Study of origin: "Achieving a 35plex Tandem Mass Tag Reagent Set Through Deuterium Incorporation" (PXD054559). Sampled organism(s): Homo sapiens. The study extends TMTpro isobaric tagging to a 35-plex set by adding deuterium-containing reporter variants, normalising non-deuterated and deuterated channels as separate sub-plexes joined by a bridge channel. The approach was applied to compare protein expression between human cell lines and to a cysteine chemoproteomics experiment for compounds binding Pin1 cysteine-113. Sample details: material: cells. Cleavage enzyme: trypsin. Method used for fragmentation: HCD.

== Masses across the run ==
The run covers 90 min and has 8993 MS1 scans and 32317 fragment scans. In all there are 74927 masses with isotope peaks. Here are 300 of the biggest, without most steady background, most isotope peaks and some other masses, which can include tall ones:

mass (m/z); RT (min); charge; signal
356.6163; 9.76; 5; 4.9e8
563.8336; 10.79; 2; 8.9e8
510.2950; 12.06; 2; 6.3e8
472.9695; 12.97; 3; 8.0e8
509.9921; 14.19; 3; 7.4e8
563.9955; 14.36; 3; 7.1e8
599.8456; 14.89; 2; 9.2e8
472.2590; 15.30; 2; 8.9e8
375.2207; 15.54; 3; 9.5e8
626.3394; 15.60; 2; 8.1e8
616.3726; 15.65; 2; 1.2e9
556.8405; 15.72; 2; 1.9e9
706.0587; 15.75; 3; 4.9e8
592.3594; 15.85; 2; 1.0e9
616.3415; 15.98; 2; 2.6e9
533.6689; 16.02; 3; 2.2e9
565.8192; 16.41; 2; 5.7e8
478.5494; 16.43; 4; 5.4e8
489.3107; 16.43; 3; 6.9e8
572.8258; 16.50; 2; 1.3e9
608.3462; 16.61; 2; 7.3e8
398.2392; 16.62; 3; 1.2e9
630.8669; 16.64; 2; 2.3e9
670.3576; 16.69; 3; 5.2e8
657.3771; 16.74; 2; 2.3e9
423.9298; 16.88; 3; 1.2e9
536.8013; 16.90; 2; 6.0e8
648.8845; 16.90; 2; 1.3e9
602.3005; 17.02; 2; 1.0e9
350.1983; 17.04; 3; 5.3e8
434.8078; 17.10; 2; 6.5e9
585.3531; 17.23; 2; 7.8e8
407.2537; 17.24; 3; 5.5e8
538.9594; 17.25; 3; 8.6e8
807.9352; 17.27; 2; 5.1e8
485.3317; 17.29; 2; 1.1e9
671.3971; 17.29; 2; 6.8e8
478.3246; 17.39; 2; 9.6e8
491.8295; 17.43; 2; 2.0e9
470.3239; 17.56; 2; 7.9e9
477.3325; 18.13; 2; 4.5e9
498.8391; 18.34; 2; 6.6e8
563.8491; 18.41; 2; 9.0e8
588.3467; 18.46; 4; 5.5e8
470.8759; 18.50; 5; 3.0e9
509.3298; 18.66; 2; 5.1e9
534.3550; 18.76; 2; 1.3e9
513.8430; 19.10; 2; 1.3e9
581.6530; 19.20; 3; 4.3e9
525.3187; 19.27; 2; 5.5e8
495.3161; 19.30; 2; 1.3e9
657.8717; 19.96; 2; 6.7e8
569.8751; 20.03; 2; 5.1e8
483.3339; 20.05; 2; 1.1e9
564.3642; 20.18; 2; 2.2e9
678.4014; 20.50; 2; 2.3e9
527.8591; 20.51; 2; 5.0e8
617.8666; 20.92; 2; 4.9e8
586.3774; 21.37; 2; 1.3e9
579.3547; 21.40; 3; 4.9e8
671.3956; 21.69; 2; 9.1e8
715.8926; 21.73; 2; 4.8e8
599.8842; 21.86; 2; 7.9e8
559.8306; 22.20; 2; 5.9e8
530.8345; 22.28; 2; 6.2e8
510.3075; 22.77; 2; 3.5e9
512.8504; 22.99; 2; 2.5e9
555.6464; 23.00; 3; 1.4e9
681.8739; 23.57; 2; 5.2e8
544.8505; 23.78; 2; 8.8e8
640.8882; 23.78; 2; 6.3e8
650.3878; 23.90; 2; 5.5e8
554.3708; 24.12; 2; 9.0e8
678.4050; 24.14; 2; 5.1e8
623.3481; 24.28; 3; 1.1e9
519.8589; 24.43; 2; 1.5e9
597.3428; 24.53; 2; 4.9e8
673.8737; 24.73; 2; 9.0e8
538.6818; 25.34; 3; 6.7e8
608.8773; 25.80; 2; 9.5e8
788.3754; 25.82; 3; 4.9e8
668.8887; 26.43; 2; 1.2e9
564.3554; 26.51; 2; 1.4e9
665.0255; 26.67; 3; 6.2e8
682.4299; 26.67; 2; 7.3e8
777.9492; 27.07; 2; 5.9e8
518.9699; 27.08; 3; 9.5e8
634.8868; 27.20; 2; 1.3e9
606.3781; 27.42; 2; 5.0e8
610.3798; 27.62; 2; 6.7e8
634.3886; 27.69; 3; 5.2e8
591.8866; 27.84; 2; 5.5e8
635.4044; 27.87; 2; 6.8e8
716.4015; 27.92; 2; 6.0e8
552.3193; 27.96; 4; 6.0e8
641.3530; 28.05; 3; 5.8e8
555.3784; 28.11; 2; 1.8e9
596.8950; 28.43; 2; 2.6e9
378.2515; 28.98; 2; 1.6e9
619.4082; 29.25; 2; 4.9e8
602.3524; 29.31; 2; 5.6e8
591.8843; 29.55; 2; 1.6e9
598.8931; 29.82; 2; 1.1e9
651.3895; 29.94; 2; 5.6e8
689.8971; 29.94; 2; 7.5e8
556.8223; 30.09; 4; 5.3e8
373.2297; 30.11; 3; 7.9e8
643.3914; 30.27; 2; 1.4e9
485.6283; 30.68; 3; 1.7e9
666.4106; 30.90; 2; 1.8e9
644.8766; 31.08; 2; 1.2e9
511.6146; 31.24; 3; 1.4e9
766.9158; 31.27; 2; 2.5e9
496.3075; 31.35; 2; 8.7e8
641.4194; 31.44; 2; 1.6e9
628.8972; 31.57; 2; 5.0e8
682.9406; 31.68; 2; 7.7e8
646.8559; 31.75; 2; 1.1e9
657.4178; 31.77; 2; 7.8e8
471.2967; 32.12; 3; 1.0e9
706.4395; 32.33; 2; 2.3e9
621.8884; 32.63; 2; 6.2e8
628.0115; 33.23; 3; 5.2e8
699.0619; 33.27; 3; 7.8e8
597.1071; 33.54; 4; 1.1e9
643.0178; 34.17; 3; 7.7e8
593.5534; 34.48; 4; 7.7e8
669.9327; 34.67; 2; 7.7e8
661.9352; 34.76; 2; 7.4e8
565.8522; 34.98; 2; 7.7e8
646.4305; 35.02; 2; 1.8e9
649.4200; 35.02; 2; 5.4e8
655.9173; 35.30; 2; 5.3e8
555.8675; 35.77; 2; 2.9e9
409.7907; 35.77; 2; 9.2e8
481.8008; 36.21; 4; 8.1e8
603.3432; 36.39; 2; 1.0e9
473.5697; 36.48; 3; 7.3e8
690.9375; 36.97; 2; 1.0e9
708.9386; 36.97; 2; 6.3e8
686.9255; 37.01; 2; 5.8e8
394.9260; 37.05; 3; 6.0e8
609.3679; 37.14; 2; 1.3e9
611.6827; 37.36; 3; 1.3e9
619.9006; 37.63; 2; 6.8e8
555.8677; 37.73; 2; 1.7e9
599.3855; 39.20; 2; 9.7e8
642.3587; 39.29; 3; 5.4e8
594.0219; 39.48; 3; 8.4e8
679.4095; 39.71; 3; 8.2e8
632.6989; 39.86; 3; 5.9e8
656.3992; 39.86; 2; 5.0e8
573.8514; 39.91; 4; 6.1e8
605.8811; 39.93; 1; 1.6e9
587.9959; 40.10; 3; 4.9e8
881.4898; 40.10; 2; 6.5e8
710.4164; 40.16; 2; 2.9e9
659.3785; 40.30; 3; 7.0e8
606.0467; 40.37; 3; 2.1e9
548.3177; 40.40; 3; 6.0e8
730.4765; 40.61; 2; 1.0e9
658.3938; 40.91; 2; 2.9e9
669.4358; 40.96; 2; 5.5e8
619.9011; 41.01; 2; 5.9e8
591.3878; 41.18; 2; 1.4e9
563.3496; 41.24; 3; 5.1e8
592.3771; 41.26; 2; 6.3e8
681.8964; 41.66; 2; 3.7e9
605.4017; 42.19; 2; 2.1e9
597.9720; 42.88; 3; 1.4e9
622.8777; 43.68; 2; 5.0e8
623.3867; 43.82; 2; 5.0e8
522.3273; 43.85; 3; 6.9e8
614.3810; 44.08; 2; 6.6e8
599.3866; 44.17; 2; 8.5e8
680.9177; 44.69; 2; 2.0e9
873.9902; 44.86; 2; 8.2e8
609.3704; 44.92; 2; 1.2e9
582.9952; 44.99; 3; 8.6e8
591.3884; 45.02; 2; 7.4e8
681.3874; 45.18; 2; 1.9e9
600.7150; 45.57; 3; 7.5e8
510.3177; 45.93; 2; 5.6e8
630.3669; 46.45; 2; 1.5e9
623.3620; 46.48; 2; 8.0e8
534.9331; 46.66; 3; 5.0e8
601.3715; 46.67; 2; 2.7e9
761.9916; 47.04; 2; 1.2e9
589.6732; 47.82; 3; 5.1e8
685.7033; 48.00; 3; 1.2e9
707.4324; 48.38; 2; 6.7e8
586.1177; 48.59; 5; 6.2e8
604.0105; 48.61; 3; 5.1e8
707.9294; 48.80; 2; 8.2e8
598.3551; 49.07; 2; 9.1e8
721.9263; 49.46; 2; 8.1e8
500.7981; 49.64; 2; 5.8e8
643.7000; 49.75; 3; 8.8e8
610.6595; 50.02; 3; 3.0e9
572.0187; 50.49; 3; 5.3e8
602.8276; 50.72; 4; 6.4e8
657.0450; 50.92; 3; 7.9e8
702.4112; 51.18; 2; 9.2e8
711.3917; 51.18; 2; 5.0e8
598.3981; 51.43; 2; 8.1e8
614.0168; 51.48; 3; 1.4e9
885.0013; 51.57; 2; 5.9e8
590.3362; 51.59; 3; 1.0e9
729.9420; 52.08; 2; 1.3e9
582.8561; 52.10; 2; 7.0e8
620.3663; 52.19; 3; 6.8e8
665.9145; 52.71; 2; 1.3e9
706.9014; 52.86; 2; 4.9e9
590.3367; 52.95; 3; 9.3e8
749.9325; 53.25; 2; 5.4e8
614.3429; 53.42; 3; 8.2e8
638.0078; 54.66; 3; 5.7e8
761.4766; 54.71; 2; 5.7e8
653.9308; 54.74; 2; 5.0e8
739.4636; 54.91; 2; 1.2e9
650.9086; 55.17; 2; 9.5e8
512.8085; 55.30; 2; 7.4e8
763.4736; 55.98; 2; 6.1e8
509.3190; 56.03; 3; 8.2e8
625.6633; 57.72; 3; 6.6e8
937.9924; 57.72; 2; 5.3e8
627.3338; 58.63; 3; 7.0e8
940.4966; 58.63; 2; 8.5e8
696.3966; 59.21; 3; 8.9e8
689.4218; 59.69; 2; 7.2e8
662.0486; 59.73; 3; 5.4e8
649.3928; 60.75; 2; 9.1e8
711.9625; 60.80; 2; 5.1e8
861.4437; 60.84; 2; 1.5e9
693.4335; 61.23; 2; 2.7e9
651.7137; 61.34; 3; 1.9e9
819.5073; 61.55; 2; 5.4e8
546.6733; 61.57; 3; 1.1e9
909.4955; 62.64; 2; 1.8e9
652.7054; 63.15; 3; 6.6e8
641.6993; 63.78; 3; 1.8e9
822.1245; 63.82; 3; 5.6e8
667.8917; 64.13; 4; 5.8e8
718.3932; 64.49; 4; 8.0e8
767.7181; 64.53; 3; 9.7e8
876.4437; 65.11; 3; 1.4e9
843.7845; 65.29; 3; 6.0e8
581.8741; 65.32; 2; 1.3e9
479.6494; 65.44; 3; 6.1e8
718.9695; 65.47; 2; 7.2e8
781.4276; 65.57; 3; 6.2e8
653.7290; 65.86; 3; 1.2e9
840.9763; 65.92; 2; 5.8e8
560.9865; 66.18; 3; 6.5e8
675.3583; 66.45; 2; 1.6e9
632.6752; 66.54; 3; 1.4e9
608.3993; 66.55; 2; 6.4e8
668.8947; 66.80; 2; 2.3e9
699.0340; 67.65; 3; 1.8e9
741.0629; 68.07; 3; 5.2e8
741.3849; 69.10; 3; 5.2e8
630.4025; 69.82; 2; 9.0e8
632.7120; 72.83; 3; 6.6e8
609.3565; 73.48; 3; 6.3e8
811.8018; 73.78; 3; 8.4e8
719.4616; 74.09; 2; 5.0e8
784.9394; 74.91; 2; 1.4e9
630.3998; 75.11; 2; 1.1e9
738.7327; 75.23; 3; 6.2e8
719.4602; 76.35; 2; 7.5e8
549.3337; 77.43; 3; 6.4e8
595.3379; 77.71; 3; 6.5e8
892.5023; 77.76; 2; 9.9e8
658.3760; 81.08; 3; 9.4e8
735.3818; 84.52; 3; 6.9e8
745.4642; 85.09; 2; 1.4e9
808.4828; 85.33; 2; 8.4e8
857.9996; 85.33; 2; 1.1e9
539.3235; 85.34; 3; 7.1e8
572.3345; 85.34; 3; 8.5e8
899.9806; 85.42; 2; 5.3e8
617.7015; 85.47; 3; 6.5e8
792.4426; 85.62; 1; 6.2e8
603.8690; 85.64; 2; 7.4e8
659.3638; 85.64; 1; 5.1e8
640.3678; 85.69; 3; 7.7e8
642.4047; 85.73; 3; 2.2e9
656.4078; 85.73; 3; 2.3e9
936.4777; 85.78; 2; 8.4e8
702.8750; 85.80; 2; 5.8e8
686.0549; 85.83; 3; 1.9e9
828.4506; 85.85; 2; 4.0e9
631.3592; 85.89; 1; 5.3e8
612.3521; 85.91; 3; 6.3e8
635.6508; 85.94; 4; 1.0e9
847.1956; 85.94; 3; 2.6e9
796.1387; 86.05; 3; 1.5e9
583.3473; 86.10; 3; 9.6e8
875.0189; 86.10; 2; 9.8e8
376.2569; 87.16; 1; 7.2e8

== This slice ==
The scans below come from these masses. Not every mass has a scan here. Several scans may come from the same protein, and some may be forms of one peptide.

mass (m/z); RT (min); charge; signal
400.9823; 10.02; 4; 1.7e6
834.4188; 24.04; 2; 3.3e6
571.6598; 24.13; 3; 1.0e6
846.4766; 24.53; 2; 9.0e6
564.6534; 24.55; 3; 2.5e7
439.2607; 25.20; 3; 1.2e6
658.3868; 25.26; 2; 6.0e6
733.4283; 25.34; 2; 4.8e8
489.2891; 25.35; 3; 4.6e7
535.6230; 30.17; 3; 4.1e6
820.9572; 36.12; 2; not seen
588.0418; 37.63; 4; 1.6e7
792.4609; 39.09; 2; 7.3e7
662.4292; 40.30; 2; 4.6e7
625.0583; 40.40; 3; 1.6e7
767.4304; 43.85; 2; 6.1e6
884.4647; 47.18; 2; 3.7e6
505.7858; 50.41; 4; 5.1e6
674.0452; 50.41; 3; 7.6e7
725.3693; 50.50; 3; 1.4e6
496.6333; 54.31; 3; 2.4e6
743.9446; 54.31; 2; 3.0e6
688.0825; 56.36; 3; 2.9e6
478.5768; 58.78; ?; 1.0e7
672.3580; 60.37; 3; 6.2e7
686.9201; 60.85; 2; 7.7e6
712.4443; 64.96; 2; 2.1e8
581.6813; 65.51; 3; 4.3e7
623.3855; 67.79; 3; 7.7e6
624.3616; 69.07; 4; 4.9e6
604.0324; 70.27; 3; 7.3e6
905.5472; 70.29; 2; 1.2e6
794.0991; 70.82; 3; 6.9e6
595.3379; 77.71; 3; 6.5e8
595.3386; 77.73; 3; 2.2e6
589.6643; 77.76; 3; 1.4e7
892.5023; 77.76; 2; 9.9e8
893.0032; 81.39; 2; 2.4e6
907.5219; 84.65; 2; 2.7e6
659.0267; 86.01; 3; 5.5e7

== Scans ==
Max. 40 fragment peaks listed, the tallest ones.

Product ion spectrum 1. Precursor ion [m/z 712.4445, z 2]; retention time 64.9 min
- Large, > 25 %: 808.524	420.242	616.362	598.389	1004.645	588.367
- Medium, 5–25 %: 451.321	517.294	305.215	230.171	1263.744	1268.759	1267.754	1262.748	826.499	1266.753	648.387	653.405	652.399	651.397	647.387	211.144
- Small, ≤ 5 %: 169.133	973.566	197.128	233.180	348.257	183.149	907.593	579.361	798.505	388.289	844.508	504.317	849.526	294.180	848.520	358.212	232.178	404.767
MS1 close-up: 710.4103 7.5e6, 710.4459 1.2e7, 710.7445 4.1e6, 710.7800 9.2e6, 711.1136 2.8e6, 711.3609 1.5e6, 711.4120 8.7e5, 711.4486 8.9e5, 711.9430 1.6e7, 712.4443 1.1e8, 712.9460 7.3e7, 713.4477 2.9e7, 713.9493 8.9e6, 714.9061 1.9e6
Likeliest peptide: (tmtpro)-DPVPLFK(tmtpro) (confident)
Protein: Large ribosomal subunit protein bL28m (MRPL28, Q13084)
Ions assigned: 808.524 -> y(4)+, 420.242 -> b(1)+, 616.362 -> b(3)+, 598.389 -> y(2)+, 1004.645 -> y(6)+, 588.367 -> a(3)+, 451.321 -> y(1)+, 517.294 -> b(2)+, 305.215 -> tag ion, 826.499 -> b(5)+, 211.144 -> PL internal, 169.133 -> PV-CO internal, 973.566 -> b(6)+, 197.128 -> PV internal, 183.149 -> PL-CO internal, 907.593 -> y(5)+, 798.505 -> a(5)+, 294.180 -> PVP internal, 358.212 -> PLF internal, 404.767 -> y(4)++

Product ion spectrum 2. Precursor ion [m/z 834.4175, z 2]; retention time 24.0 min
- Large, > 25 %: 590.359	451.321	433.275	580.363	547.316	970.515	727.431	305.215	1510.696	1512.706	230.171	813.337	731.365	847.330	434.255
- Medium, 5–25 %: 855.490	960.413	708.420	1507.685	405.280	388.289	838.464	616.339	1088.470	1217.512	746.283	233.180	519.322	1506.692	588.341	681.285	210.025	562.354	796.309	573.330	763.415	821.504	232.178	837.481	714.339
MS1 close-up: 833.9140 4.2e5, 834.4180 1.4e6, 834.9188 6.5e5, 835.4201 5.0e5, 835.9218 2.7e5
Likeliest peptide: (tmtpro)-QNC(triox)DQFEK(tmtpro) (probable)
Protein: Albumin (ALB, P02769, Bos taurus), a common contaminant
Ions assigned: 451.321 -> y(1)+, 433.275 -> b(1)+, 580.363 -> y(2)+, 547.316 -> b(2)+, 970.515 -> y(5)+, 727.431 -> y(3)+, 305.215 -> tag ion, 813.337 -> b(4)+, 855.490 -> y(4)+, 405.280 -> a(1)+, 838.464 -> y(4)-NH3+, 1088.470 -> b(6)+, 1217.512 -> b(7)+, 519.322 -> a(2)+, 681.285 -> b(3)-NH3+, 562.354 -> y(2)-H2O+, 796.309 -> b(4)-NH3+, 837.481 -> y(4)-H2O+

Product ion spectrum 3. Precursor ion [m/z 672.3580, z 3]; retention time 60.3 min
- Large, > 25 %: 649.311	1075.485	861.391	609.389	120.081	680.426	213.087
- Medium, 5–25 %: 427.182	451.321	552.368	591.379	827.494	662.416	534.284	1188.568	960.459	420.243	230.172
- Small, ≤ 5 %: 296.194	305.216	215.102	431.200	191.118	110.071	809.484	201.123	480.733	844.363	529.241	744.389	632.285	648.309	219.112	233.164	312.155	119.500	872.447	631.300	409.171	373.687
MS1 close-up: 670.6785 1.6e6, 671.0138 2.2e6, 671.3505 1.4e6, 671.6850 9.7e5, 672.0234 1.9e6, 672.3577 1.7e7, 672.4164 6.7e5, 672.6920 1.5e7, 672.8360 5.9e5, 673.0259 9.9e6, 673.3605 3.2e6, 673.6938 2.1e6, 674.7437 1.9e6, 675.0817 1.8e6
Likeliest peptide: (tmtpro)-DNDPDVDLFAGTK(tmtpro) (confident)
Protein: WASH complex subunit 2A (WASHC2A, Q641Q2) (or a close relative)
Ions assigned: 649.311 -> b(3)+, 1075.485 -> b(7)+, 861.391 -> b(5)+, 609.389 -> y(3)+, 120.081 -> immonium F, 680.426 -> y(4)+, 213.087 -> DP internal, 427.182 -> DPDV internal, 451.321 -> y(1)+, 552.368 -> y(2)+, 591.379 -> y(3)-H2O+, 827.494 -> y(5)+, 662.416 -> y(4)-H2O+, 534.284 -> b(2)+, 1188.568 -> b(8)+, 960.459 -> b(6)+, 420.243 -> b(1)+, 296.194 -> y(3)-H2O++, 305.216 -> tag ion, 215.102 -> DV internal, 191.118 -> FA-CO internal, 809.484 -> y(5)-H2O+, 844.363 -> b(5)-NH3+, 632.285 -> b(3)-NH3+, 219.112 -> FA internal, 312.155 -> PDV internal, 631.300 -> b(3)-H2O+

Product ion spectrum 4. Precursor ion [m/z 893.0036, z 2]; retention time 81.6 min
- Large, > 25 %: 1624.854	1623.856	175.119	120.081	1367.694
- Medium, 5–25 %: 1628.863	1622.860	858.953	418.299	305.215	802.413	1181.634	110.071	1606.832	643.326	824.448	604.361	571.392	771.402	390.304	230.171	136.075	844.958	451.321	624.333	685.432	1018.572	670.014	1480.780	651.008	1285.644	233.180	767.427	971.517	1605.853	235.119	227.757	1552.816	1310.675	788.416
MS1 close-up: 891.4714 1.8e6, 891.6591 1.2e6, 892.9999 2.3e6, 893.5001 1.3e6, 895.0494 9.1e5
Likeliest peptide: (tmtpro)-LGEYGFQ(deam)NALIVR (possible); (tmtpro)-LGEYGFQN(deam)ALIVR (unlikely)
Protein: Albumin (ALB, P02769, Bos taurus), a common contaminant
Ions assigned for the leading candidate: 175.119 -> y(1)+, 120.081 -> immonium F, 1367.694 -> y(12)+, 418.299 -> b(1)+, 305.215 -> tag ion, 1181.634 -> y(10)+, 824.448 -> b(5)+, 604.361 -> b(3)+, 571.392 -> y(5)+, 390.304 -> a(1)+, 136.075 -> immonium Y, 685.432 -> y(6)+, 1018.572 -> y(9)+, 1285.644 -> b(9)+, 767.427 -> b(4)+, 971.517 -> b(6)+, 1310.675 -> y(11)+

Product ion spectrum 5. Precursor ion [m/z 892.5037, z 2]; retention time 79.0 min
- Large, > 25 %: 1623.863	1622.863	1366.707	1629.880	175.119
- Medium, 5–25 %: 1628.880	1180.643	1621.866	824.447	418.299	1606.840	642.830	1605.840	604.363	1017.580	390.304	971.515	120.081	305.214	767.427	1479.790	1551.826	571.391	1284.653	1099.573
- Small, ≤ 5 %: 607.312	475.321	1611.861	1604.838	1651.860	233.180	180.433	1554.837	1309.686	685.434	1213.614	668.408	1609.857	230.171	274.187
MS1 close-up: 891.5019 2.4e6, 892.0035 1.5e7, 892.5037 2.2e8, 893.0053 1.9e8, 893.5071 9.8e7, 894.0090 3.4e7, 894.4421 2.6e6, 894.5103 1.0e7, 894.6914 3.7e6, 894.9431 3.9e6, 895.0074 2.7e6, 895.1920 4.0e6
Likeliest peptide: (tmtpro)-LGEYGFQNALIVR (confident)
Protein: Albumin (ALB, P02769, Bos taurus), a common contaminant
Ions assigned: 1366.707 -> y(12)+, 175.119 -> y(1)+, 1180.643 -> y(10)+, 824.447 -> b(5)+, 418.299 -> b(1)+, 604.363 -> b(3)+, 1017.580 -> y(9)+, 390.304 -> a(1)+, 971.515 -> b(6)+, 120.081 -> immonium F, 305.214 -> tag ion, 767.427 -> b(4)+, 571.391 -> y(5)+, 1284.653 -> b(9)+, 1099.573 -> b(7)+, 475.321 -> b(2)+, 1309.686 -> y(11)+, 685.434 -> y(6)+, 1213.614 -> b(8)+, 668.408 -> y(6)-NH3+, 274.187 -> y(2)+

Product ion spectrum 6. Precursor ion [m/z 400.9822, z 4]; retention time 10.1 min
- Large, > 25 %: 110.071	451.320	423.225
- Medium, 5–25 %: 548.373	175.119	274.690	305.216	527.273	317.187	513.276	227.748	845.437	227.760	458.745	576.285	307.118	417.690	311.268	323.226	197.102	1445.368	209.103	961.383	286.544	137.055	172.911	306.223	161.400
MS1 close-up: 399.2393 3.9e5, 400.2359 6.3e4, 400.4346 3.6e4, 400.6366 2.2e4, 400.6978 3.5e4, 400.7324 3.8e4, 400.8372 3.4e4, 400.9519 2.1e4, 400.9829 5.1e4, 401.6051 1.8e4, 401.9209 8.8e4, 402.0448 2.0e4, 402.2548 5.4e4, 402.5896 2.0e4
Likeliest peptide: (tmtpro)-GRDPDAHPK(tmtpro) (confident)
Protein: WASH complex subunit 2A (WASHC2A, Q641Q2)
Ions assigned: 110.071 -> immonium H, 451.320 -> y(1)+, 423.225 -> b(5)++, 548.373 -> y(2)+, 274.690 -> y(2)++, 305.216 -> tag ion, 527.273 -> b(7)++, 317.187 -> b(3)++, 845.437 -> b(5)+, 458.745 -> b(6)++, 209.103 -> AH internal

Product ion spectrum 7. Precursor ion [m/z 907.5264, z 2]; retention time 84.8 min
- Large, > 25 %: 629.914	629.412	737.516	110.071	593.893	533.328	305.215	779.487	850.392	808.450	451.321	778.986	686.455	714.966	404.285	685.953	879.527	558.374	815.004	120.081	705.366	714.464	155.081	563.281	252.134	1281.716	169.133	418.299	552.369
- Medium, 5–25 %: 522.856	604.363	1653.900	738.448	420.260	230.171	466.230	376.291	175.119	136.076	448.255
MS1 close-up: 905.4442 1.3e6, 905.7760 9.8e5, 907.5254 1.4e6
Likeliest peptide: (tmtpro)-VEPGIFEWTK(tmtpro) (possible); (tmtpro)-VEPGLFEWTK(tmtpro) (possible)
Protein: Ubiquitin-associated and SH3 domain-containing protein A (UBASH3A, P57075) (or a close relative)
Ions assigned for the leading candidate: 533.328 -> b(2)+, 305.215 -> tag ion, 451.321 -> y(1)+, 404.285 -> b(1)+, 120.081 -> immonium F, 1281.716 -> y(8)+, 552.369 -> y(2)+, 738.448 -> y(3)+, 376.291 -> a(1)+

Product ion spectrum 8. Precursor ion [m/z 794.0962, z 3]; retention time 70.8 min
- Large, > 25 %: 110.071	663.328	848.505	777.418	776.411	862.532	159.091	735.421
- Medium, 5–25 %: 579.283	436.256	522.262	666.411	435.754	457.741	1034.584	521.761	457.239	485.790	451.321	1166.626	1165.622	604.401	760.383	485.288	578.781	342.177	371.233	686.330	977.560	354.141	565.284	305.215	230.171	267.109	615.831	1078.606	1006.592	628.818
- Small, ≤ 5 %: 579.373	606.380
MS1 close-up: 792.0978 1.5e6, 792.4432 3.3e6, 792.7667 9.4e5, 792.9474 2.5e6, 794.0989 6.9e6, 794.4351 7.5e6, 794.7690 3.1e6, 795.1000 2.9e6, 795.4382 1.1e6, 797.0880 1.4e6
Likeliest peptide: (tmtpro)-TSLELWMHTDPVSQK(tmtpro) (confident)
Protein: Nicastrin (NCSTN, Q92542)
Ions assigned: 110.071 -> immonium H, 848.505 -> b(5)+, 862.532 -> y(5)+, 159.091 -> immonium W, 735.421 -> b(4)+, 666.411 -> y(3)+, 1034.584 -> b(6)+, 451.321 -> y(1)+, 1166.626 -> b(7)+ iso1, 1165.622 -> b(7)+, 977.560 -> y(6)+, 354.141 -> HTD internal, 305.215 -> tag ion, 1078.606 -> y(7)+, 1006.592 -> a(6)+, 579.373 -> y(2)+, 606.380 -> b(3)+

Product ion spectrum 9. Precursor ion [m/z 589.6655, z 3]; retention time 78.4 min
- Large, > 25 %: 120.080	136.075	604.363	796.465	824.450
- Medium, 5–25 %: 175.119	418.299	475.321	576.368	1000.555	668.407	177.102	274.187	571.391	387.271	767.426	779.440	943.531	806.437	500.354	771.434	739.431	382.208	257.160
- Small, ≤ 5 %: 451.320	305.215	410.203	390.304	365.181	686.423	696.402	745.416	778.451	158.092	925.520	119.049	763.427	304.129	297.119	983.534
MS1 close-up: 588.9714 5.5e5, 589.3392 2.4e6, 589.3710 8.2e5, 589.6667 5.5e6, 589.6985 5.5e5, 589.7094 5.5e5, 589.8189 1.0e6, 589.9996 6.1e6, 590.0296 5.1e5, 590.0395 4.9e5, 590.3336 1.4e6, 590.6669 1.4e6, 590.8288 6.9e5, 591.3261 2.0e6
Compared with scan 5, this peptide measures about 17.02 Da lighter. Recurring here: scan 5's b(1)+, b(2)+, b(3)+, b(4)+, b(5)+, y(1)+, y(2)+ and y(5)+. Moved by the same mass: that scan's y(6)+ to 668.407, y(9)+ to 1000.555.
Likeliest peptide: (tmtpro)-LGEYGFQN(-nh3)ALIVR (likely); (tmtpro)-LGEYGFQ(-nh3)NALIVR (unlikely)
Protein: Albumin (ALB, P02769, Bos taurus), a common contaminant, if the peptide is right
Ions assigned for the leading candidate: 120.080 -> immonium F, 136.075 -> immonium Y, 604.363 -> b(3)+, 796.465 -> y(7)+, 824.450 -> b(5)+, 175.119 -> y(1)+, 418.299 -> b(1)+, 475.321 -> b(2)+, 576.368 -> a(3)+, 1000.555 -> y(9)+, 668.407 -> y(6)+, 274.187 -> y(2)+, 571.391 -> y(5)+, 387.271 -> y(3)+, 767.426 -> b(4)+, 779.440 -> y(7)-NH3+, 943.531 -> y(8)+, 806.437 -> b(5)-H2O+, 500.354 -> y(4)+, 739.431 -> a(4)+, 257.160 -> y(2)-NH3+, 305.215 -> tag ion, 410.203 -> QN(-nh3)AL internal, 390.304 -> a(1)+, 158.092 -> y(1)-NH3+, 297.119 -> QN(-nh3)A internal, 983.534 -> y(9)-NH3+

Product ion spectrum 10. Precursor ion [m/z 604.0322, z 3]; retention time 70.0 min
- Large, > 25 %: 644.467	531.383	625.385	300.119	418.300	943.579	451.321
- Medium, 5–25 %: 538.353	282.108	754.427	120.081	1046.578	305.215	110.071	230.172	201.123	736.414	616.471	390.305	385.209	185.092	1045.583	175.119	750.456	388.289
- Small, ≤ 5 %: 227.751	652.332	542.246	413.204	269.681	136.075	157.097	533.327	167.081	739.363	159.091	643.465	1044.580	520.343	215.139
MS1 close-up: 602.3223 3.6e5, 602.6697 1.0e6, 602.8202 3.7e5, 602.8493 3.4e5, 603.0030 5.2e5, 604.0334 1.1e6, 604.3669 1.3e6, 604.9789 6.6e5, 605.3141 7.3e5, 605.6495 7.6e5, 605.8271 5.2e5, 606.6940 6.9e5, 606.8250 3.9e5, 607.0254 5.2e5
Likeliest peptide: (tmtpro)-ILIPSDIESSK(tmtpro) (confident)
Protein: NK-tumor recognition protein (NKTR, P30414)
Ions assigned: 644.467 -> b(3)+, 531.383 -> b(2)+, 625.385 -> y(3)+, 300.119 -> PSD internal, 418.300 -> b(1)+, 943.579 -> b(6)+, 451.321 -> y(1)+, 538.353 -> y(2)+, 282.108 -> PSD-H2O internal, 754.427 -> y(4)+, 305.215 -> tag ion, 736.414 -> y(4)-H2O+, 616.471 -> a(3)+, 390.305 -> a(1)+, 185.092 -> PS internal, 542.246 -> PSDIE internal, 413.204 -> IPSD internal, 269.681 -> y(2)++, 157.097 -> PS-CO internal, 167.081 -> PS-H2O internal, 520.343 -> y(2)-H2O+

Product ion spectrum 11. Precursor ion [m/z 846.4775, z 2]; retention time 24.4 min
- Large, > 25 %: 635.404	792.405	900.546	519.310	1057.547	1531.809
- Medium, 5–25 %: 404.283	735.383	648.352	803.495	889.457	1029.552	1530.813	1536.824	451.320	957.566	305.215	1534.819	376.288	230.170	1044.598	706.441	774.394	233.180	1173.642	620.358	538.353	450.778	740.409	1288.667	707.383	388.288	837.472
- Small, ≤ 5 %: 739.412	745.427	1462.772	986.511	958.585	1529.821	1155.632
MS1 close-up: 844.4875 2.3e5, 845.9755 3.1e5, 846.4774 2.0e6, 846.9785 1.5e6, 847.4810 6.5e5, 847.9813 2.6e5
Likeliest peptide: (tmtpro)-VDESGPPAPSK(tmtpro) (confident)
Protein: Sister chromatid cohesion protein PDS5 homolog A (PDS5A, Q29RF7)
Ions assigned: 635.404 -> y(3)+, 792.405 -> b(5)+, 900.546 -> y(6)+, 519.310 -> b(2)+, 1057.547 -> b(8)+, 404.283 -> b(1)+, 735.383 -> b(4)+, 648.352 -> b(3)+, 803.495 -> y(5)+, 889.457 -> b(6)+, 1029.552 -> a(8)+, 451.320 -> y(1)+, 957.566 -> y(7)+, 305.215 -> tag ion, 376.288 -> a(1)+, 1044.598 -> y(8)+, 706.441 -> y(4)+, 774.394 -> b(5)-H2O+, 1173.642 -> y(9)+, 620.358 -> a(3)+, 538.353 -> y(2)+, 450.778 -> y(6)++, 1288.667 -> y(10)+, 707.383 -> a(4)+, 837.472 -> prec-H2O++, 986.511 -> b(7)+, 1155.632 -> y(9)-H2O+

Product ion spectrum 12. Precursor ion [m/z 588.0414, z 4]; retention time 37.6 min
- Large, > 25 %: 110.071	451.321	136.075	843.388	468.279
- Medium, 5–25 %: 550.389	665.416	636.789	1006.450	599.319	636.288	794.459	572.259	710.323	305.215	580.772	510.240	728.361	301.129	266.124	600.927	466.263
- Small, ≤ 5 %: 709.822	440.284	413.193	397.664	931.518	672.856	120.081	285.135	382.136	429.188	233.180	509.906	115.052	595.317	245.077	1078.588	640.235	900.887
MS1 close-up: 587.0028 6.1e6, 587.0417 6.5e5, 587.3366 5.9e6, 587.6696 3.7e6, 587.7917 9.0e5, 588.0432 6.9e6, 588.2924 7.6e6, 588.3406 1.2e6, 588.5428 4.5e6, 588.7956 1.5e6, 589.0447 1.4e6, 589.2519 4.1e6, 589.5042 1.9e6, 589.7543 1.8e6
Likeliest peptide: (tmtpro)-YMEDYHQFHEDVK(tmtpro) (confident)
Protein: Periplakin (PPL, O60437)
Ions assigned: 110.071 -> immonium H, 451.321 -> y(1)+, 136.075 -> immonium Y, 843.388 -> b(4)+, 468.279 -> b(1)+, 550.389 -> y(2)+, 665.416 -> y(3)+, 636.789 -> b(7)++ iso1, 1006.450 -> b(5)+, 599.319 -> b(2)+, 636.288 -> b(7)++, 794.459 -> y(4)+, 572.259 -> b(6)++, 710.323 -> b(8)++ iso1, 305.215 -> tag ion, 728.361 -> b(3)+, 301.129 -> YH internal, 266.124 -> HQ internal, 466.263 -> y(5)++, 709.822 -> b(8)++, 440.284 -> a(1)+, 413.193 -> HQF internal, 931.518 -> y(5)+, 120.081 -> immonium F, 285.135 -> FH internal, 382.136 -> HED internal, 429.188 -> YHQ internal, 595.317 -> y(7)-NH3++, 245.077 -> ED internal, 1078.588 -> y(6)+

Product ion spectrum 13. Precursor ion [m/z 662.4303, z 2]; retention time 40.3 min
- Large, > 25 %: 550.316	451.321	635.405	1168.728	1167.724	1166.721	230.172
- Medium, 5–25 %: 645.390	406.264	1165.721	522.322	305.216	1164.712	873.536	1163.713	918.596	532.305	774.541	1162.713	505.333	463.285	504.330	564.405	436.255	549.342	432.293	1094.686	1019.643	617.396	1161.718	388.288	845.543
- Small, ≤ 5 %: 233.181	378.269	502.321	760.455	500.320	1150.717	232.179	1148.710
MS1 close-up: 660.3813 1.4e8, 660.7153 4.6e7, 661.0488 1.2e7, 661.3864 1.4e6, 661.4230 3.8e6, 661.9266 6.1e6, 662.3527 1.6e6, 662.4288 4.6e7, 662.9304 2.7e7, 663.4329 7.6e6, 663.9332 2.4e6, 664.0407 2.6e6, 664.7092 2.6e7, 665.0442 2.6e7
Likeliest peptide: (tmtpro)-TGSIPLK(tmtpro) (likely)
Protein: Nuclear valosin-containing protein-like (NVL, O15381), if the peptide is right
Ions assigned: 550.316 -> b(3)+, 451.321 -> y(1)+, 645.390 -> b(4)-H2O+, 406.264 -> b(1)+, 522.322 -> a(3)+, 305.216 -> tag ion, 873.536 -> b(6)+, 918.596 -> y(6)+, 532.305 -> b(3)-H2O+, 774.541 -> y(4)+, 463.285 -> b(2)+, 564.405 -> y(2)+, 845.543 -> a(6)+, 378.269 -> a(1)+, 760.455 -> b(5)+

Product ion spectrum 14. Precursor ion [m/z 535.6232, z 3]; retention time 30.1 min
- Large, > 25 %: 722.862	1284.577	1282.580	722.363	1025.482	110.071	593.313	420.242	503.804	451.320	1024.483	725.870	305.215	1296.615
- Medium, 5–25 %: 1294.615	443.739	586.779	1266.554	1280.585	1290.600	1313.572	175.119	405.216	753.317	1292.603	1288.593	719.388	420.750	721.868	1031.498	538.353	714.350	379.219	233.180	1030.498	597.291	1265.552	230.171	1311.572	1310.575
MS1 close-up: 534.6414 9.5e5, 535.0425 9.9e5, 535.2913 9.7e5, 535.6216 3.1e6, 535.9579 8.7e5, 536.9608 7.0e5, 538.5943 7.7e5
Likeliest peptide: (tmtpro)-DLGEEHFK(tmtpro) + a sodium ion in place of a proton (+21.982 Da) (site open) (unlikely)
Protein: Albumin (ALB, P02769, Bos taurus), a common contaminant, if the peptide is right
Ions assigned: 110.071 -> immonium H, 593.313 -> y(7)++, 420.242 -> b(1)+, 451.320 -> y(1)+, 305.215 -> tag ion, 443.739 -> y(4)++, 719.388 -> b(4)+

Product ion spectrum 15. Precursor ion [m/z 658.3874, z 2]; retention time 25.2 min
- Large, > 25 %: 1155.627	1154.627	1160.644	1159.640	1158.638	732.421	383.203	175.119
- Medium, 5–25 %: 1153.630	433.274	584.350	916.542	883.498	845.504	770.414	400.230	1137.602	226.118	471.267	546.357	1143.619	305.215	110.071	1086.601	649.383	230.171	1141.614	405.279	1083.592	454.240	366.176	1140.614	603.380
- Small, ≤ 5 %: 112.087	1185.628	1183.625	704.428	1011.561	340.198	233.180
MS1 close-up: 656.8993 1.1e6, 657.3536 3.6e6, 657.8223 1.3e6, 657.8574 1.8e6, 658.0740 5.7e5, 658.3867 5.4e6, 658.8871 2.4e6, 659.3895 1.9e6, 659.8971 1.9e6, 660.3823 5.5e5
Likeliest peptide: (tmtpro)-QIGEIAPQR (confident)
Protein: FAST kinase domain-containing protein 5, mitochondrial (FASTKD5, Q7L8L6)
Ions assigned: 732.421 -> b(4)+, 383.203 -> y(3)-NH3+, 175.119 -> y(1)+, 433.274 -> b(1)+, 584.350 -> y(5)+, 916.542 -> b(6)+, 883.498 -> y(8)+, 845.504 -> b(5)+, 770.414 -> y(7)+, 400.230 -> y(3)+, 471.267 -> y(4)+, 546.357 -> b(2)+, 305.215 -> tag ion, 649.383 -> prec-H2O++, 405.279 -> a(1)+, 454.240 -> y(4)-NH3+, 603.380 -> b(3)+, 112.087 -> immonium R-NH3, 704.428 -> a(4)+

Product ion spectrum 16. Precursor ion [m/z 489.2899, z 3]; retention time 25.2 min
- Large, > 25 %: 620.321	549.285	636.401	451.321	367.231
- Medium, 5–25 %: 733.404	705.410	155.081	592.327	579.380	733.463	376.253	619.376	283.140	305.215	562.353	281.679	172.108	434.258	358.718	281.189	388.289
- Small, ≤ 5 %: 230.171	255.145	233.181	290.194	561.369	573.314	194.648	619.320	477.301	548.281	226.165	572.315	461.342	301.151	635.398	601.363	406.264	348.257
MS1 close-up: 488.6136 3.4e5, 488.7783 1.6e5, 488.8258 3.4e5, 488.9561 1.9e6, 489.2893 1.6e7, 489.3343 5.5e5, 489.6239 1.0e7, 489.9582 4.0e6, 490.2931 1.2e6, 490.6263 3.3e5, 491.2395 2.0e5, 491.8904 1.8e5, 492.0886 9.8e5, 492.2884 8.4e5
Likeliest peptide: (tmtpro)-EDALPGQK(tmtpro) (confident)
Protein: Basigin (BSG, P35613)
Ions assigned: 620.321 -> b(3)+, 549.285 -> b(2)+, 636.401 -> y(3)+, 451.321 -> y(1)+, 367.231 -> y(4)++, 733.404 -> b(4)+, 705.410 -> a(4)+, 155.081 -> PG internal, 592.327 -> a(3)+, 579.380 -> y(2)+, 619.376 -> y(3)-NH3+, 283.140 -> PGQ internal, 305.215 -> tag ion, 562.353 -> y(2)-NH3+, 281.679 -> y(2)-NH3++, 434.258 -> b(1)+, 358.718 -> y(4)-NH3++, 290.194 -> y(2)++, 561.369 -> y(2)-H2O+, 226.165 -> y(1)++, 406.264 -> a(1)+

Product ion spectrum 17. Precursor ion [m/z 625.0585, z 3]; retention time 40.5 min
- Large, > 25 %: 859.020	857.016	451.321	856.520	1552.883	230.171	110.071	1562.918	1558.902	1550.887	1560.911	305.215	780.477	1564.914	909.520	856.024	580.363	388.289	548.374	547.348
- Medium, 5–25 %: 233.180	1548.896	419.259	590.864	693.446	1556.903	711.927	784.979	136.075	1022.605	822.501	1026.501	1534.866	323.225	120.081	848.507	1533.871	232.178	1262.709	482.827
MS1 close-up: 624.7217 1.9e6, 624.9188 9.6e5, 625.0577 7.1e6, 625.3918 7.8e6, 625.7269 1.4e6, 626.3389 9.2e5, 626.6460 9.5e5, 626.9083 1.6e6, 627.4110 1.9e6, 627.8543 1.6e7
Likeliest peptide: (tmtpro)-NK(tmtpro)LESLEK(tmtpro) (confident)
Protein: BAR/IMD domain-containing adapter protein 2-like 1 (BAIAP2L1, Q9UHR4)
Ions assigned: 451.321 -> y(1)+, 305.215 -> tag ion, 780.477 -> y(4)+, 909.520 -> y(5)+, 580.363 -> y(2)+, 547.348 -> b(4)++, 419.259 -> b(1)+, 590.864 -> b(5)++, 693.446 -> y(3)+, 711.927 -> b(7)++, 1022.605 -> y(6)+, 482.827 -> b(3)++

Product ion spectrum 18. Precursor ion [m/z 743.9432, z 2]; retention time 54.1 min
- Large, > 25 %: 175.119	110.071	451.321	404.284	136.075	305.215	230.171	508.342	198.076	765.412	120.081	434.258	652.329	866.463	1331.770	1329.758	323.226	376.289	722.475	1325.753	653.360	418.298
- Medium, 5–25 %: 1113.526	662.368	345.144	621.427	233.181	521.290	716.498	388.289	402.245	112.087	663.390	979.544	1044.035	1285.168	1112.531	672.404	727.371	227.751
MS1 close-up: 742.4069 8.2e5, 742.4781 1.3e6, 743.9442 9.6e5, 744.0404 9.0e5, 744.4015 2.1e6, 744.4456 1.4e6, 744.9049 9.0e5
Likeliest peptide: (tmtpro)-ESMLTLGK(tmtpro) (confident)
Protein: Tyrosyl-DNA phosphodiesterase 1 (TDP1, Q9NUW8)
Ions assigned: 451.321 -> y(1)+, 305.215 -> tag ion, 508.342 -> y(2)+, 765.412 -> b(4)+, 434.258 -> b(1)+, 652.329 -> b(3)+, 866.463 -> b(5)+, 722.475 -> y(4)+, 621.427 -> y(3)+, 521.290 -> b(2)+, 979.544 -> b(6)+

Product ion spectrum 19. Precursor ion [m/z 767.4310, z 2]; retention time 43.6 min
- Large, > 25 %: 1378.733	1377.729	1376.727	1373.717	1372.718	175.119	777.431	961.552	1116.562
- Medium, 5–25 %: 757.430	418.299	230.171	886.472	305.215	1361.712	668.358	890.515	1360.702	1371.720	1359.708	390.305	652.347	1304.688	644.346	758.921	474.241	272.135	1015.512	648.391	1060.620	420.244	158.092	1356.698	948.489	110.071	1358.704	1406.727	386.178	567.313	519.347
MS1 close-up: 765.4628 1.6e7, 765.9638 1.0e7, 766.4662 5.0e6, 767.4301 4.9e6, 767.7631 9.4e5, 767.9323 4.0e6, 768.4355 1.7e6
Likeliest peptide: (tmtpro)-LTEELAVANNR (confident)
Protein: Protein RUFY3 (RUFY3, Q7L099)
Ions assigned: 175.119 -> y(1)+, 777.431 -> b(4)+, 961.552 -> b(6)+, 1116.562 -> y(10)+, 757.430 -> y(7)+, 418.299 -> b(1)+, 886.472 -> y(8)+, 305.215 -> tag ion, 890.515 -> b(5)+, 390.305 -> a(1)+, 644.346 -> y(6)+, 758.921 -> prec-NH3++, 474.241 -> y(4)+, 272.135 -> y(2)-NH3+, 1015.512 -> y(9)+, 648.391 -> b(3)+, 1060.620 -> b(7)+, 158.092 -> y(1)-NH3+, 386.178 -> y(3)-NH3+, 519.347 -> b(2)+

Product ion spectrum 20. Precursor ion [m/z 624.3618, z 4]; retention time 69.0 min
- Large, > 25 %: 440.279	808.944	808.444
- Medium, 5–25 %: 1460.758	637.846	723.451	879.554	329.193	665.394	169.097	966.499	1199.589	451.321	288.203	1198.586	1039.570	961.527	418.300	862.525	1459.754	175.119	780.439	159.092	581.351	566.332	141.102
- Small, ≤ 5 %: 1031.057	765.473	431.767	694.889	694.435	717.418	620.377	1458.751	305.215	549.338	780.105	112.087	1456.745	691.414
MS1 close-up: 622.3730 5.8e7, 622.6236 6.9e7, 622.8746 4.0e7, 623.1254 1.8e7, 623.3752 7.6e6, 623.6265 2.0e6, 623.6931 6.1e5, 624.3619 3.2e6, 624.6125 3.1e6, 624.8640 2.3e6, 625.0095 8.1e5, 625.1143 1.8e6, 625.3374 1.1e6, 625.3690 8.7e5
Likeliest peptide: (tmtpro)-IMAATNRPDIIDPAILRPGR (probable)
Protein: Nuclear valosin-containing protein-like (NVL, O15381)
Ions assigned: 440.279 -> y(8)++, 808.944 -> b(12)++ iso1, 808.444 -> b(12)++, 637.846 -> b(9)++, 879.554 -> y(8)+, 329.193 -> y(3)+, 169.097 -> PA internal, 418.300 -> b(1)+, 862.525 -> y(8)-NH3+, 175.119 -> y(1)+, 581.351 -> y(5)-NH3+, 141.102 -> PA-CO internal, 765.473 -> y(7)-NH3+, 431.767 -> y(8)-NH3++, 694.435 -> y(6)-NH3+, 620.377 -> b(3)+, 305.215 -> tag ion, 549.338 -> b(2)+, 112.087 -> immonium R-NH3, 691.414 -> b(4)+

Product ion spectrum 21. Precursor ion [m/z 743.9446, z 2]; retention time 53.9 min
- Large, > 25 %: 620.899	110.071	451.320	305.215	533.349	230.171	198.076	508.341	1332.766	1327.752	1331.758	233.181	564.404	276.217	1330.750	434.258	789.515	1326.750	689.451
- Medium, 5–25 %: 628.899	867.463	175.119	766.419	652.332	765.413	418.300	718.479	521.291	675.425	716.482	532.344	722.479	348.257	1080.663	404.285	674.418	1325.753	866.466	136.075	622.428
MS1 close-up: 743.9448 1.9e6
The same precursor as scan 18 and at about the same time. The peaks in common include scan 18's b(1)+, b(2)+, b(3)+, b(4)+, b(5)+, y(1)+, y(2)+ and y(4)+.
Likeliest peptide: (tmtpro)-ESMLTLGK(tmtpro) (confident)
Protein: Tyrosyl-DNA phosphodiesterase 1 (TDP1, Q9NUW8)
Ions assigned: 451.320 -> y(1)+, 305.215 -> tag ion, 508.341 -> y(2)+, 434.258 -> b(1)+, 652.332 -> b(3)+, 765.413 -> b(4)+, 521.291 -> b(2)+, 722.479 -> y(4)+, 866.466 -> b(5)+

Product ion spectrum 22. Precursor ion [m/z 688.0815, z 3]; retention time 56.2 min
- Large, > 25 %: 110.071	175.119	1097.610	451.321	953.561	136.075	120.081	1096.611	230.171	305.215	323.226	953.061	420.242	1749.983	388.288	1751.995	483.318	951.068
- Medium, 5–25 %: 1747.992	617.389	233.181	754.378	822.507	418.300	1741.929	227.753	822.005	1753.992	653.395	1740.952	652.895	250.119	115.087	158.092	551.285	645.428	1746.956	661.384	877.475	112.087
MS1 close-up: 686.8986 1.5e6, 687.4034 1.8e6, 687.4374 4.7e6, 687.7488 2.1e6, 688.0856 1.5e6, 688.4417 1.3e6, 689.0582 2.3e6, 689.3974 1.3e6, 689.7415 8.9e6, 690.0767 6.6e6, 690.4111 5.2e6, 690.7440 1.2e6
Likeliest peptide: unassigned

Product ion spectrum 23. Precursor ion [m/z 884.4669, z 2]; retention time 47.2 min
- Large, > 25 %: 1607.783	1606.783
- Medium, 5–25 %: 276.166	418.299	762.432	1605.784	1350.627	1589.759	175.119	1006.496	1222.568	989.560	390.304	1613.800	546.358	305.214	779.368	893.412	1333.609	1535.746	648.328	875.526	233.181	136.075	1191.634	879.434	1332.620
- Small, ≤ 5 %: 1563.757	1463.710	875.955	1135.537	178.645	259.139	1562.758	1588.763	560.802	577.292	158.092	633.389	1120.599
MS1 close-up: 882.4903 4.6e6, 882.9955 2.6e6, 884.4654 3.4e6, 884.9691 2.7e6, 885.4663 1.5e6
Likeliest peptide: (tmtpro)-LQSEINMAATETR (confident)
Protein: Periplakin (PPL, O60437)
Ions assigned: 276.166 -> y(2)+, 418.299 -> b(1)+, 762.432 -> b(4)+, 1350.627 -> y(12)+, 175.119 -> y(1)+, 1006.496 -> y(9)+, 1222.568 -> y(11)+, 989.560 -> b(6)+, 390.304 -> a(1)+, 546.358 -> b(2)+, 305.214 -> tag ion, 779.368 -> y(7)+, 893.412 -> y(8)+, 1333.609 -> y(12)-NH3+, 648.328 -> y(6)+, 875.526 -> b(5)+, 1191.634 -> b(8)+, 1332.620 -> y(12)-H2O+, 875.955 -> prec-NH3++, 1135.537 -> y(10)+, 259.139 -> y(2)-NH3+, 577.292 -> y(5)+, 158.092 -> y(1)-NH3+, 633.389 -> b(3)+, 1120.599 -> b(7)+

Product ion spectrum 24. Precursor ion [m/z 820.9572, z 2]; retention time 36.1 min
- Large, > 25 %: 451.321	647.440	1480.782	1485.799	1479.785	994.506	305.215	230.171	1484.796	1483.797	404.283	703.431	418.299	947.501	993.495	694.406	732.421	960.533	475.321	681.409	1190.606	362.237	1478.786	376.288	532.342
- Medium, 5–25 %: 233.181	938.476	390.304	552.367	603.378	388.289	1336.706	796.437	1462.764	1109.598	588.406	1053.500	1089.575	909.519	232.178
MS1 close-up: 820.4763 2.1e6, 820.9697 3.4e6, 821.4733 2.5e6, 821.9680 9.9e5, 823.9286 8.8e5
Likeliest peptide: (tmtpro)-GILDEDNEK(tmtpro) (confident)
Protein: BLOC-2 complex member HPS5 (HPS5, Q9UPZ3)
Ions assigned: 451.321 -> y(1)+, 305.215 -> tag ion, 703.431 -> b(4)+, 947.501 -> b(6)+, 694.406 -> y(3)+, 475.321 -> b(2)+, 362.237 -> b(1)+, 938.476 -> y(5)+, 588.406 -> b(3)+, 1053.500 -> y(6)+

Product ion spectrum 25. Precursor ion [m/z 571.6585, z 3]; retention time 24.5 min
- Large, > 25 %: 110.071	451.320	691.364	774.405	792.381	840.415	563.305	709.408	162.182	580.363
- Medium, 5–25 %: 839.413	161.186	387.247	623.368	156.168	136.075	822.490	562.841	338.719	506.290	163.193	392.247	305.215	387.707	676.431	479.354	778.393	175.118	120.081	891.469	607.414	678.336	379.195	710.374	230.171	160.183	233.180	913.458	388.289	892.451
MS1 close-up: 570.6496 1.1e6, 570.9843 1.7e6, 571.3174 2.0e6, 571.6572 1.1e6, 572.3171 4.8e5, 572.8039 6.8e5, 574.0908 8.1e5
Likeliest peptide: (tmtpro)-SNGQTVIEEK(tmtpro) (confident)
Protein: Isoform 1 of Rho guanine nucleotide exchange factor 7 (ARHGEF7, Q14155-1) (or a close relative)
Ions assigned: 451.320 -> y(1)+, 691.364 -> b(4)+, 774.405 -> b(5)-H2O+, 709.408 -> y(3)+, 580.363 -> y(2)+, 822.490 -> y(4)+, 506.290 -> b(2)+, 392.247 -> b(1)+, 305.215 -> tag ion

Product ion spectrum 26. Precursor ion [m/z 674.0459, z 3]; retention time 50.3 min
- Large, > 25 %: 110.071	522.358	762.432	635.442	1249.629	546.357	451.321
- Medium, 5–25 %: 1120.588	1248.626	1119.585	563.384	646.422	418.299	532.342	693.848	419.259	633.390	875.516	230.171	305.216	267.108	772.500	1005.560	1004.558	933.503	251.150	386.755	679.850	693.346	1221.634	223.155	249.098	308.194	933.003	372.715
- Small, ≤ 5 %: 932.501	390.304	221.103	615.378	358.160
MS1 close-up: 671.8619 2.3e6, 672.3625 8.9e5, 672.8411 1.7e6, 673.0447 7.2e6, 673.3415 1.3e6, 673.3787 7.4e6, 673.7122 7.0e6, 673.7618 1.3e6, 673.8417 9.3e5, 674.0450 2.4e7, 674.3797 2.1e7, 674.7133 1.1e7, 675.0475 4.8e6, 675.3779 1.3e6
Likeliest peptide: (tmtpro)-NLTELEDEHLAK(tmtpro) (confident)
Protein: Nuclear valosin-containing protein-like (NVL, O15381)
Ions assigned: 110.071 -> immonium H, 522.358 -> y(2)+, 762.432 -> b(4)+, 635.442 -> y(3)+, 451.321 -> y(1)+, 1248.626 -> b(8)+, 1119.585 -> b(7)+, 532.342 -> b(2)+, 419.259 -> b(1)+, 633.390 -> b(3)+, 875.516 -> b(5)+, 305.216 -> tag ion, 267.108 -> EH internal, 772.500 -> y(4)+, 1005.560 -> b(6)+ iso1, 1004.558 -> b(6)+, 251.150 -> HL internal, 386.755 -> y(4)++, 693.346 -> b(9)++, 223.155 -> HL-CO internal, 249.098 -> EH-H2O internal, 615.378 -> b(3)-H2O+, 358.160 -> LED internal

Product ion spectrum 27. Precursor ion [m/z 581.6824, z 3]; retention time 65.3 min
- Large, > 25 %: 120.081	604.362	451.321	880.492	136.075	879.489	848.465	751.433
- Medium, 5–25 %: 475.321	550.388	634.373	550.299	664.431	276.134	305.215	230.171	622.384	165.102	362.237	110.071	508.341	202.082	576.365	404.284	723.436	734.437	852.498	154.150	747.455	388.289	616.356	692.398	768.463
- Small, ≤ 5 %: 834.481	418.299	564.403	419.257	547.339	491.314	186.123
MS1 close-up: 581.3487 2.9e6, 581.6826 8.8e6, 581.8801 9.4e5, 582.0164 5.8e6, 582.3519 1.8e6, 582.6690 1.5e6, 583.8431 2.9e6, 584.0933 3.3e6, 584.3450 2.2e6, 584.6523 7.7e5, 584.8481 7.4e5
Likeliest peptide: (tmtpro)-GLEFQISNVK(tmtpro) (confident)
Protein: Nuclear valosin-containing protein-like (NVL, O15381)
Ions assigned: 120.081 -> immonium F, 604.362 -> b(3)+, 451.321 -> y(1)+, 879.489 -> b(5)+, 751.433 -> b(4)+, 475.321 -> b(2)+, 550.388 -> y(2)+, 664.431 -> y(3)+, 276.134 -> FQ internal, 305.215 -> tag ion, 362.237 -> b(1)+, 202.082 -> SN internal, 576.365 -> a(3)+, 723.436 -> a(4)+, 734.437 -> y(4)-NH3+

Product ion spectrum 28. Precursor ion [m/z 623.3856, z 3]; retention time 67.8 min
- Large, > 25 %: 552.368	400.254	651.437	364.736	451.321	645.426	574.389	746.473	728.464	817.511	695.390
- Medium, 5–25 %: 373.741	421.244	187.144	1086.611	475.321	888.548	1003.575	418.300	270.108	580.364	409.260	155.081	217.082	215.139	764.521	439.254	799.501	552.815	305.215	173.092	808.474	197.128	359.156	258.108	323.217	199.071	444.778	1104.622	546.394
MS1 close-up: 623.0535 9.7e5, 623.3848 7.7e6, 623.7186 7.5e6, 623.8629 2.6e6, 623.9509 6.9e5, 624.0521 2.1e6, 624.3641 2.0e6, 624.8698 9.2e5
Likeliest peptide: (tmtpro)-IGVATAADTLVTK(tmtpro) (confident)
Protein: Palmitoyl-protein thioesterase ABHD10, mitochondrial (ABHD10, Q9NUJ1)
Ions assigned: 552.368 -> y(2)+, 651.437 -> y(3)+, 451.321 -> y(1)+, 645.426 -> b(4)+, 574.389 -> b(3)+, 746.473 -> b(5)+, 728.464 -> b(5)-H2O+, 817.511 -> b(6)+, 187.144 -> TL-CO internal, 1086.611 -> b(9)-H2O+, 475.321 -> b(2)+, 888.548 -> b(7)+, 1003.575 -> b(8)+, 418.300 -> b(1)+, 155.081 -> AT-H2O internal, 217.082 -> DT internal, 215.139 -> TL internal, 764.521 -> y(4)+, 799.501 -> b(6)-H2O+, 305.215 -> tag ion, 173.092 -> AT internal, 197.128 -> TL-H2O internal, 359.156 -> TAAD internal, 258.108 -> AAD internal, 199.071 -> DT-H2O internal, 1104.622 -> b(9)+, 546.394 -> a(3)+

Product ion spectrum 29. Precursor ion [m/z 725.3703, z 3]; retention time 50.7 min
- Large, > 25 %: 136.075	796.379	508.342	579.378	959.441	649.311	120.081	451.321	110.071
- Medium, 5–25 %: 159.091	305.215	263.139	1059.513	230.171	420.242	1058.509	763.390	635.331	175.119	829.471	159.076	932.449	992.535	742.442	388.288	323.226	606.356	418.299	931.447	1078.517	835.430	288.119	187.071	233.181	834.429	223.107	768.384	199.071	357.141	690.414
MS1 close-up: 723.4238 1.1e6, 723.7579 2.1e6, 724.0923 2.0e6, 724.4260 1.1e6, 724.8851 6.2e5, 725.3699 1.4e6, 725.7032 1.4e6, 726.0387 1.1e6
Likeliest peptide: (tmtpro)-N(deam)NDFYVTGESYAGK(tmtpro) (probable)
Protein: Probable serine carboxypeptidase CPVL (CPVL, Q9H3G5)
Ions assigned: 136.075 -> immonium Y, 796.379 -> b(4)+, 508.342 -> y(2)+, 579.378 -> y(3)+, 959.441 -> b(5)+, 649.311 -> b(3)+, 120.081 -> immonium F, 451.321 -> y(1)+, 305.215 -> tag ion, 263.139 -> YV internal, 1059.513 -> b(6)+ iso1, 420.242 -> b(1)+, 1058.509 -> b(6)+, 763.390 -> y(11)++, 829.471 -> y(5)+, 159.076 -> TG internal, 742.442 -> y(4)+, 931.447 -> a(5)+, 288.119 -> TGE internal, 187.071 -> GE internal, 768.384 -> a(4)+

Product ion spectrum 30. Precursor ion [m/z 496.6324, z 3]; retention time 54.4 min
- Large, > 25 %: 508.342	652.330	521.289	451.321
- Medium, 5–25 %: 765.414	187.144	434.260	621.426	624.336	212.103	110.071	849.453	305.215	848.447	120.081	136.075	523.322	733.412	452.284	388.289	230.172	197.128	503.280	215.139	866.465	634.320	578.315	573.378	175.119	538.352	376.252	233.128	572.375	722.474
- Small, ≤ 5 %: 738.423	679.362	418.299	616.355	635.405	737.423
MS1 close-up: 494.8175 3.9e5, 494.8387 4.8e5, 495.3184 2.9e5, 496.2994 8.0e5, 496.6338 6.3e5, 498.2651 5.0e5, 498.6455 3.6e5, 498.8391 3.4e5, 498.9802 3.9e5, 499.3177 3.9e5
Likeliest peptide: (tmtpro)-ESMLTLGK(tmtpro) isolated at M+1 (confident)
Protein: Tyrosyl-DNA phosphodiesterase 1 (TDP1, Q9NUW8)
Ions assigned: 508.342 -> y(2)+, 652.330 -> b(3)+, 521.289 -> b(2)+, 451.321 -> y(1)+, 765.414 -> b(4)+, 187.144 -> LT-CO internal, 434.260 -> b(1)+, 621.426 -> y(3)+, 624.336 -> a(3)+, 849.453 -> b(5)-H2O+ iso1, 305.215 -> tag ion, 848.447 -> b(5)-H2O+, 197.128 -> LT-H2O internal, 503.280 -> b(2)-H2O+, 215.139 -> LT internal, 866.465 -> b(5)+, 634.320 -> b(3)-H2O+, 722.474 -> y(4)+, 738.423 -> a(4)+ iso1, 737.423 -> a(4)+

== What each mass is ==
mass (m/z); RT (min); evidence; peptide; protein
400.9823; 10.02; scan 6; (tmtpro)-GRDPDAHPK(tmtpro); WASHC2A
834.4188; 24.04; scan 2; (tmtpro)-QNC(triox)DQFEK(tmtpro); ALB of Bos taurus, a contaminant
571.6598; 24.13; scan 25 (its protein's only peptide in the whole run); (tmtpro)-SNGQTVIEEK(tmtpro); ARHGEF7 (or a close relative) (rests on one peptide)
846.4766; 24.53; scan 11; (tmtpro)-VDESGPPAPSK(tmtpro); PDS5A
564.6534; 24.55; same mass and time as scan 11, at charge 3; (tmtpro)-VDESGPPAPSK(tmtpro); PDS5A
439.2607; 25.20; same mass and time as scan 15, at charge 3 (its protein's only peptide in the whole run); (tmtpro)-QIGEIAPQR; FASTKD5 (rests on one peptide)
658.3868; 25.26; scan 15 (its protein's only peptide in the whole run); (tmtpro)-QIGEIAPQR; FASTKD5 (rests on one peptide)
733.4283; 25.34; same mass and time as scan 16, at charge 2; (tmtpro)-EDALPGQK(tmtpro); BSG
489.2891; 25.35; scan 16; (tmtpro)-EDALPGQK(tmtpro); BSG
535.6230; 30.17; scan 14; (tmtpro)-DLGEEHFK(tmtpro) and a sodium ion in place of a proton (+21.982 Da), position not fixed by the fragments (only a guess); ALB of Bos taurus, a contaminant, if the peptide is right
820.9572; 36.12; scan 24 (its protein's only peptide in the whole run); (tmtpro)-GILDEDNEK(tmtpro); HPS5 (rests on one peptide)
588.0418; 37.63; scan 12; (tmtpro)-YMEDYHQFHEDVK(tmtpro); PPL
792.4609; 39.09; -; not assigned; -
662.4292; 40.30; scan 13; (tmtpro)-TGSIPLK(tmtpro) (uncertain); NVL, if the peptide is right
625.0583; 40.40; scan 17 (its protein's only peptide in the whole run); (tmtpro)-NK(tmtpro)LESLEK(tmtpro); BAIAP2L1 (rests on one peptide)
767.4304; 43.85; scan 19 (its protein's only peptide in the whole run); (tmtpro)-LTEELAVANNR; RUFY3 (rests on one peptide)
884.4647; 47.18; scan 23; (tmtpro)-LQSEINMAATETR; PPL
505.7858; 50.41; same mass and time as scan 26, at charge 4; (tmtpro)-NLTELEDEHLAK(tmtpro); NVL
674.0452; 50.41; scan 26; (tmtpro)-NLTELEDEHLAK(tmtpro); NVL
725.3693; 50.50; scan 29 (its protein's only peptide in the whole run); (tmtpro)-N(deam)NDFYVTGESYAGK(tmtpro); CPVL (rests on one peptide)
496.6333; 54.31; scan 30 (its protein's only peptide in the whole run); (tmtpro)-ESMLTLGK(tmtpro) isolated at M+1; TDP1 (rests on one peptide)
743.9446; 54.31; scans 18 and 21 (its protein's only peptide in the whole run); (tmtpro)-ESMLTLGK(tmtpro); TDP1 (rests on one peptide)
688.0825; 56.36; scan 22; not assigned; -
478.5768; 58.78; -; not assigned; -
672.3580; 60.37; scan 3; (tmtpro)-DNDPDVDLFAGTK(tmtpro); WASHC2A (or a close relative)
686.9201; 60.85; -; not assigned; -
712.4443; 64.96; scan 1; (tmtpro)-DPVPLFK(tmtpro); MRPL28
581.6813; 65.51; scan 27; (tmtpro)-GLEFQISNVK(tmtpro); NVL
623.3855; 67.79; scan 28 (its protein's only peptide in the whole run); (tmtpro)-IGVATAADTLVTK(tmtpro); ABHD10 (rests on one peptide)
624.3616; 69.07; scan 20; (tmtpro)-IMAATNRPDIIDPAILRPGR; NVL
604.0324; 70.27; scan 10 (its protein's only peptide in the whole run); (tmtpro)-ILIPSDIESSK(tmtpro); NKTR (rests on one peptide)
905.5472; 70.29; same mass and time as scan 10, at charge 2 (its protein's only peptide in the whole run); (tmtpro)-ILIPSDIESSK(tmtpro); NKTR (rests on one peptide)
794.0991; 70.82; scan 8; (tmtpro)-TSLELWMHTDPVSQK(tmtpro); NCSTN
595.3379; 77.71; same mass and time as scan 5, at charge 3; (tmtpro)-LGEYGFQNALIVR; ALB of Bos taurus, a contaminant
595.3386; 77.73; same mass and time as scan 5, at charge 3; (tmtpro)-LGEYGFQNALIVR; ALB of Bos taurus, a contaminant
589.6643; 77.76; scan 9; (tmtpro)-LGEYGFQN(-nh3)ALIVR (uncertain); ALB of Bos taurus, a contaminant, if the peptide is right
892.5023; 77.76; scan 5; (tmtpro)-LGEYGFQNALIVR; ALB of Bos taurus, a contaminant
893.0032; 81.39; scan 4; (tmtpro)-LGEYGFQ(deam)NALIVR (site uncertain); ALB of Bos taurus, a contaminant
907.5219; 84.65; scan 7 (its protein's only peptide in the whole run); (tmtpro)-VEPGIFEWTK(tmtpro) (I or L uncertain); UBASH3A (or a close relative) (rests on one peptide)
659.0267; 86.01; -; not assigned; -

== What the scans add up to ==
- Scans 2, 4 and 5: 2 peptides of Albumin (ALB, P02769, Bos taurus), a common contaminant. These scans cover residues 413-433 of its 607 residues. Scans 9 and 14 may belong here too.
- Scans 3 and 6: 2 peptides of WASH complex subunit 2A (WASHC2A, Q641Q2). These scans cover residues 827-835 and 854-866 of its 1341 residues. 1 of the peptides could also come from a close relative.
- Scans 12 and 23: 2 peptides of Periplakin (PPL, O60437). These scans cover residues 318-330 and 1582-1594 of its 1756 residues.
- Scans 20, 26 and 27: 3 peptides of Nuclear valosin-containing protein-like (NVL, O15381). These scans cover residues 74-85, 254-263 and 720-739 of its 856 residues. Scan 13 may belong here too.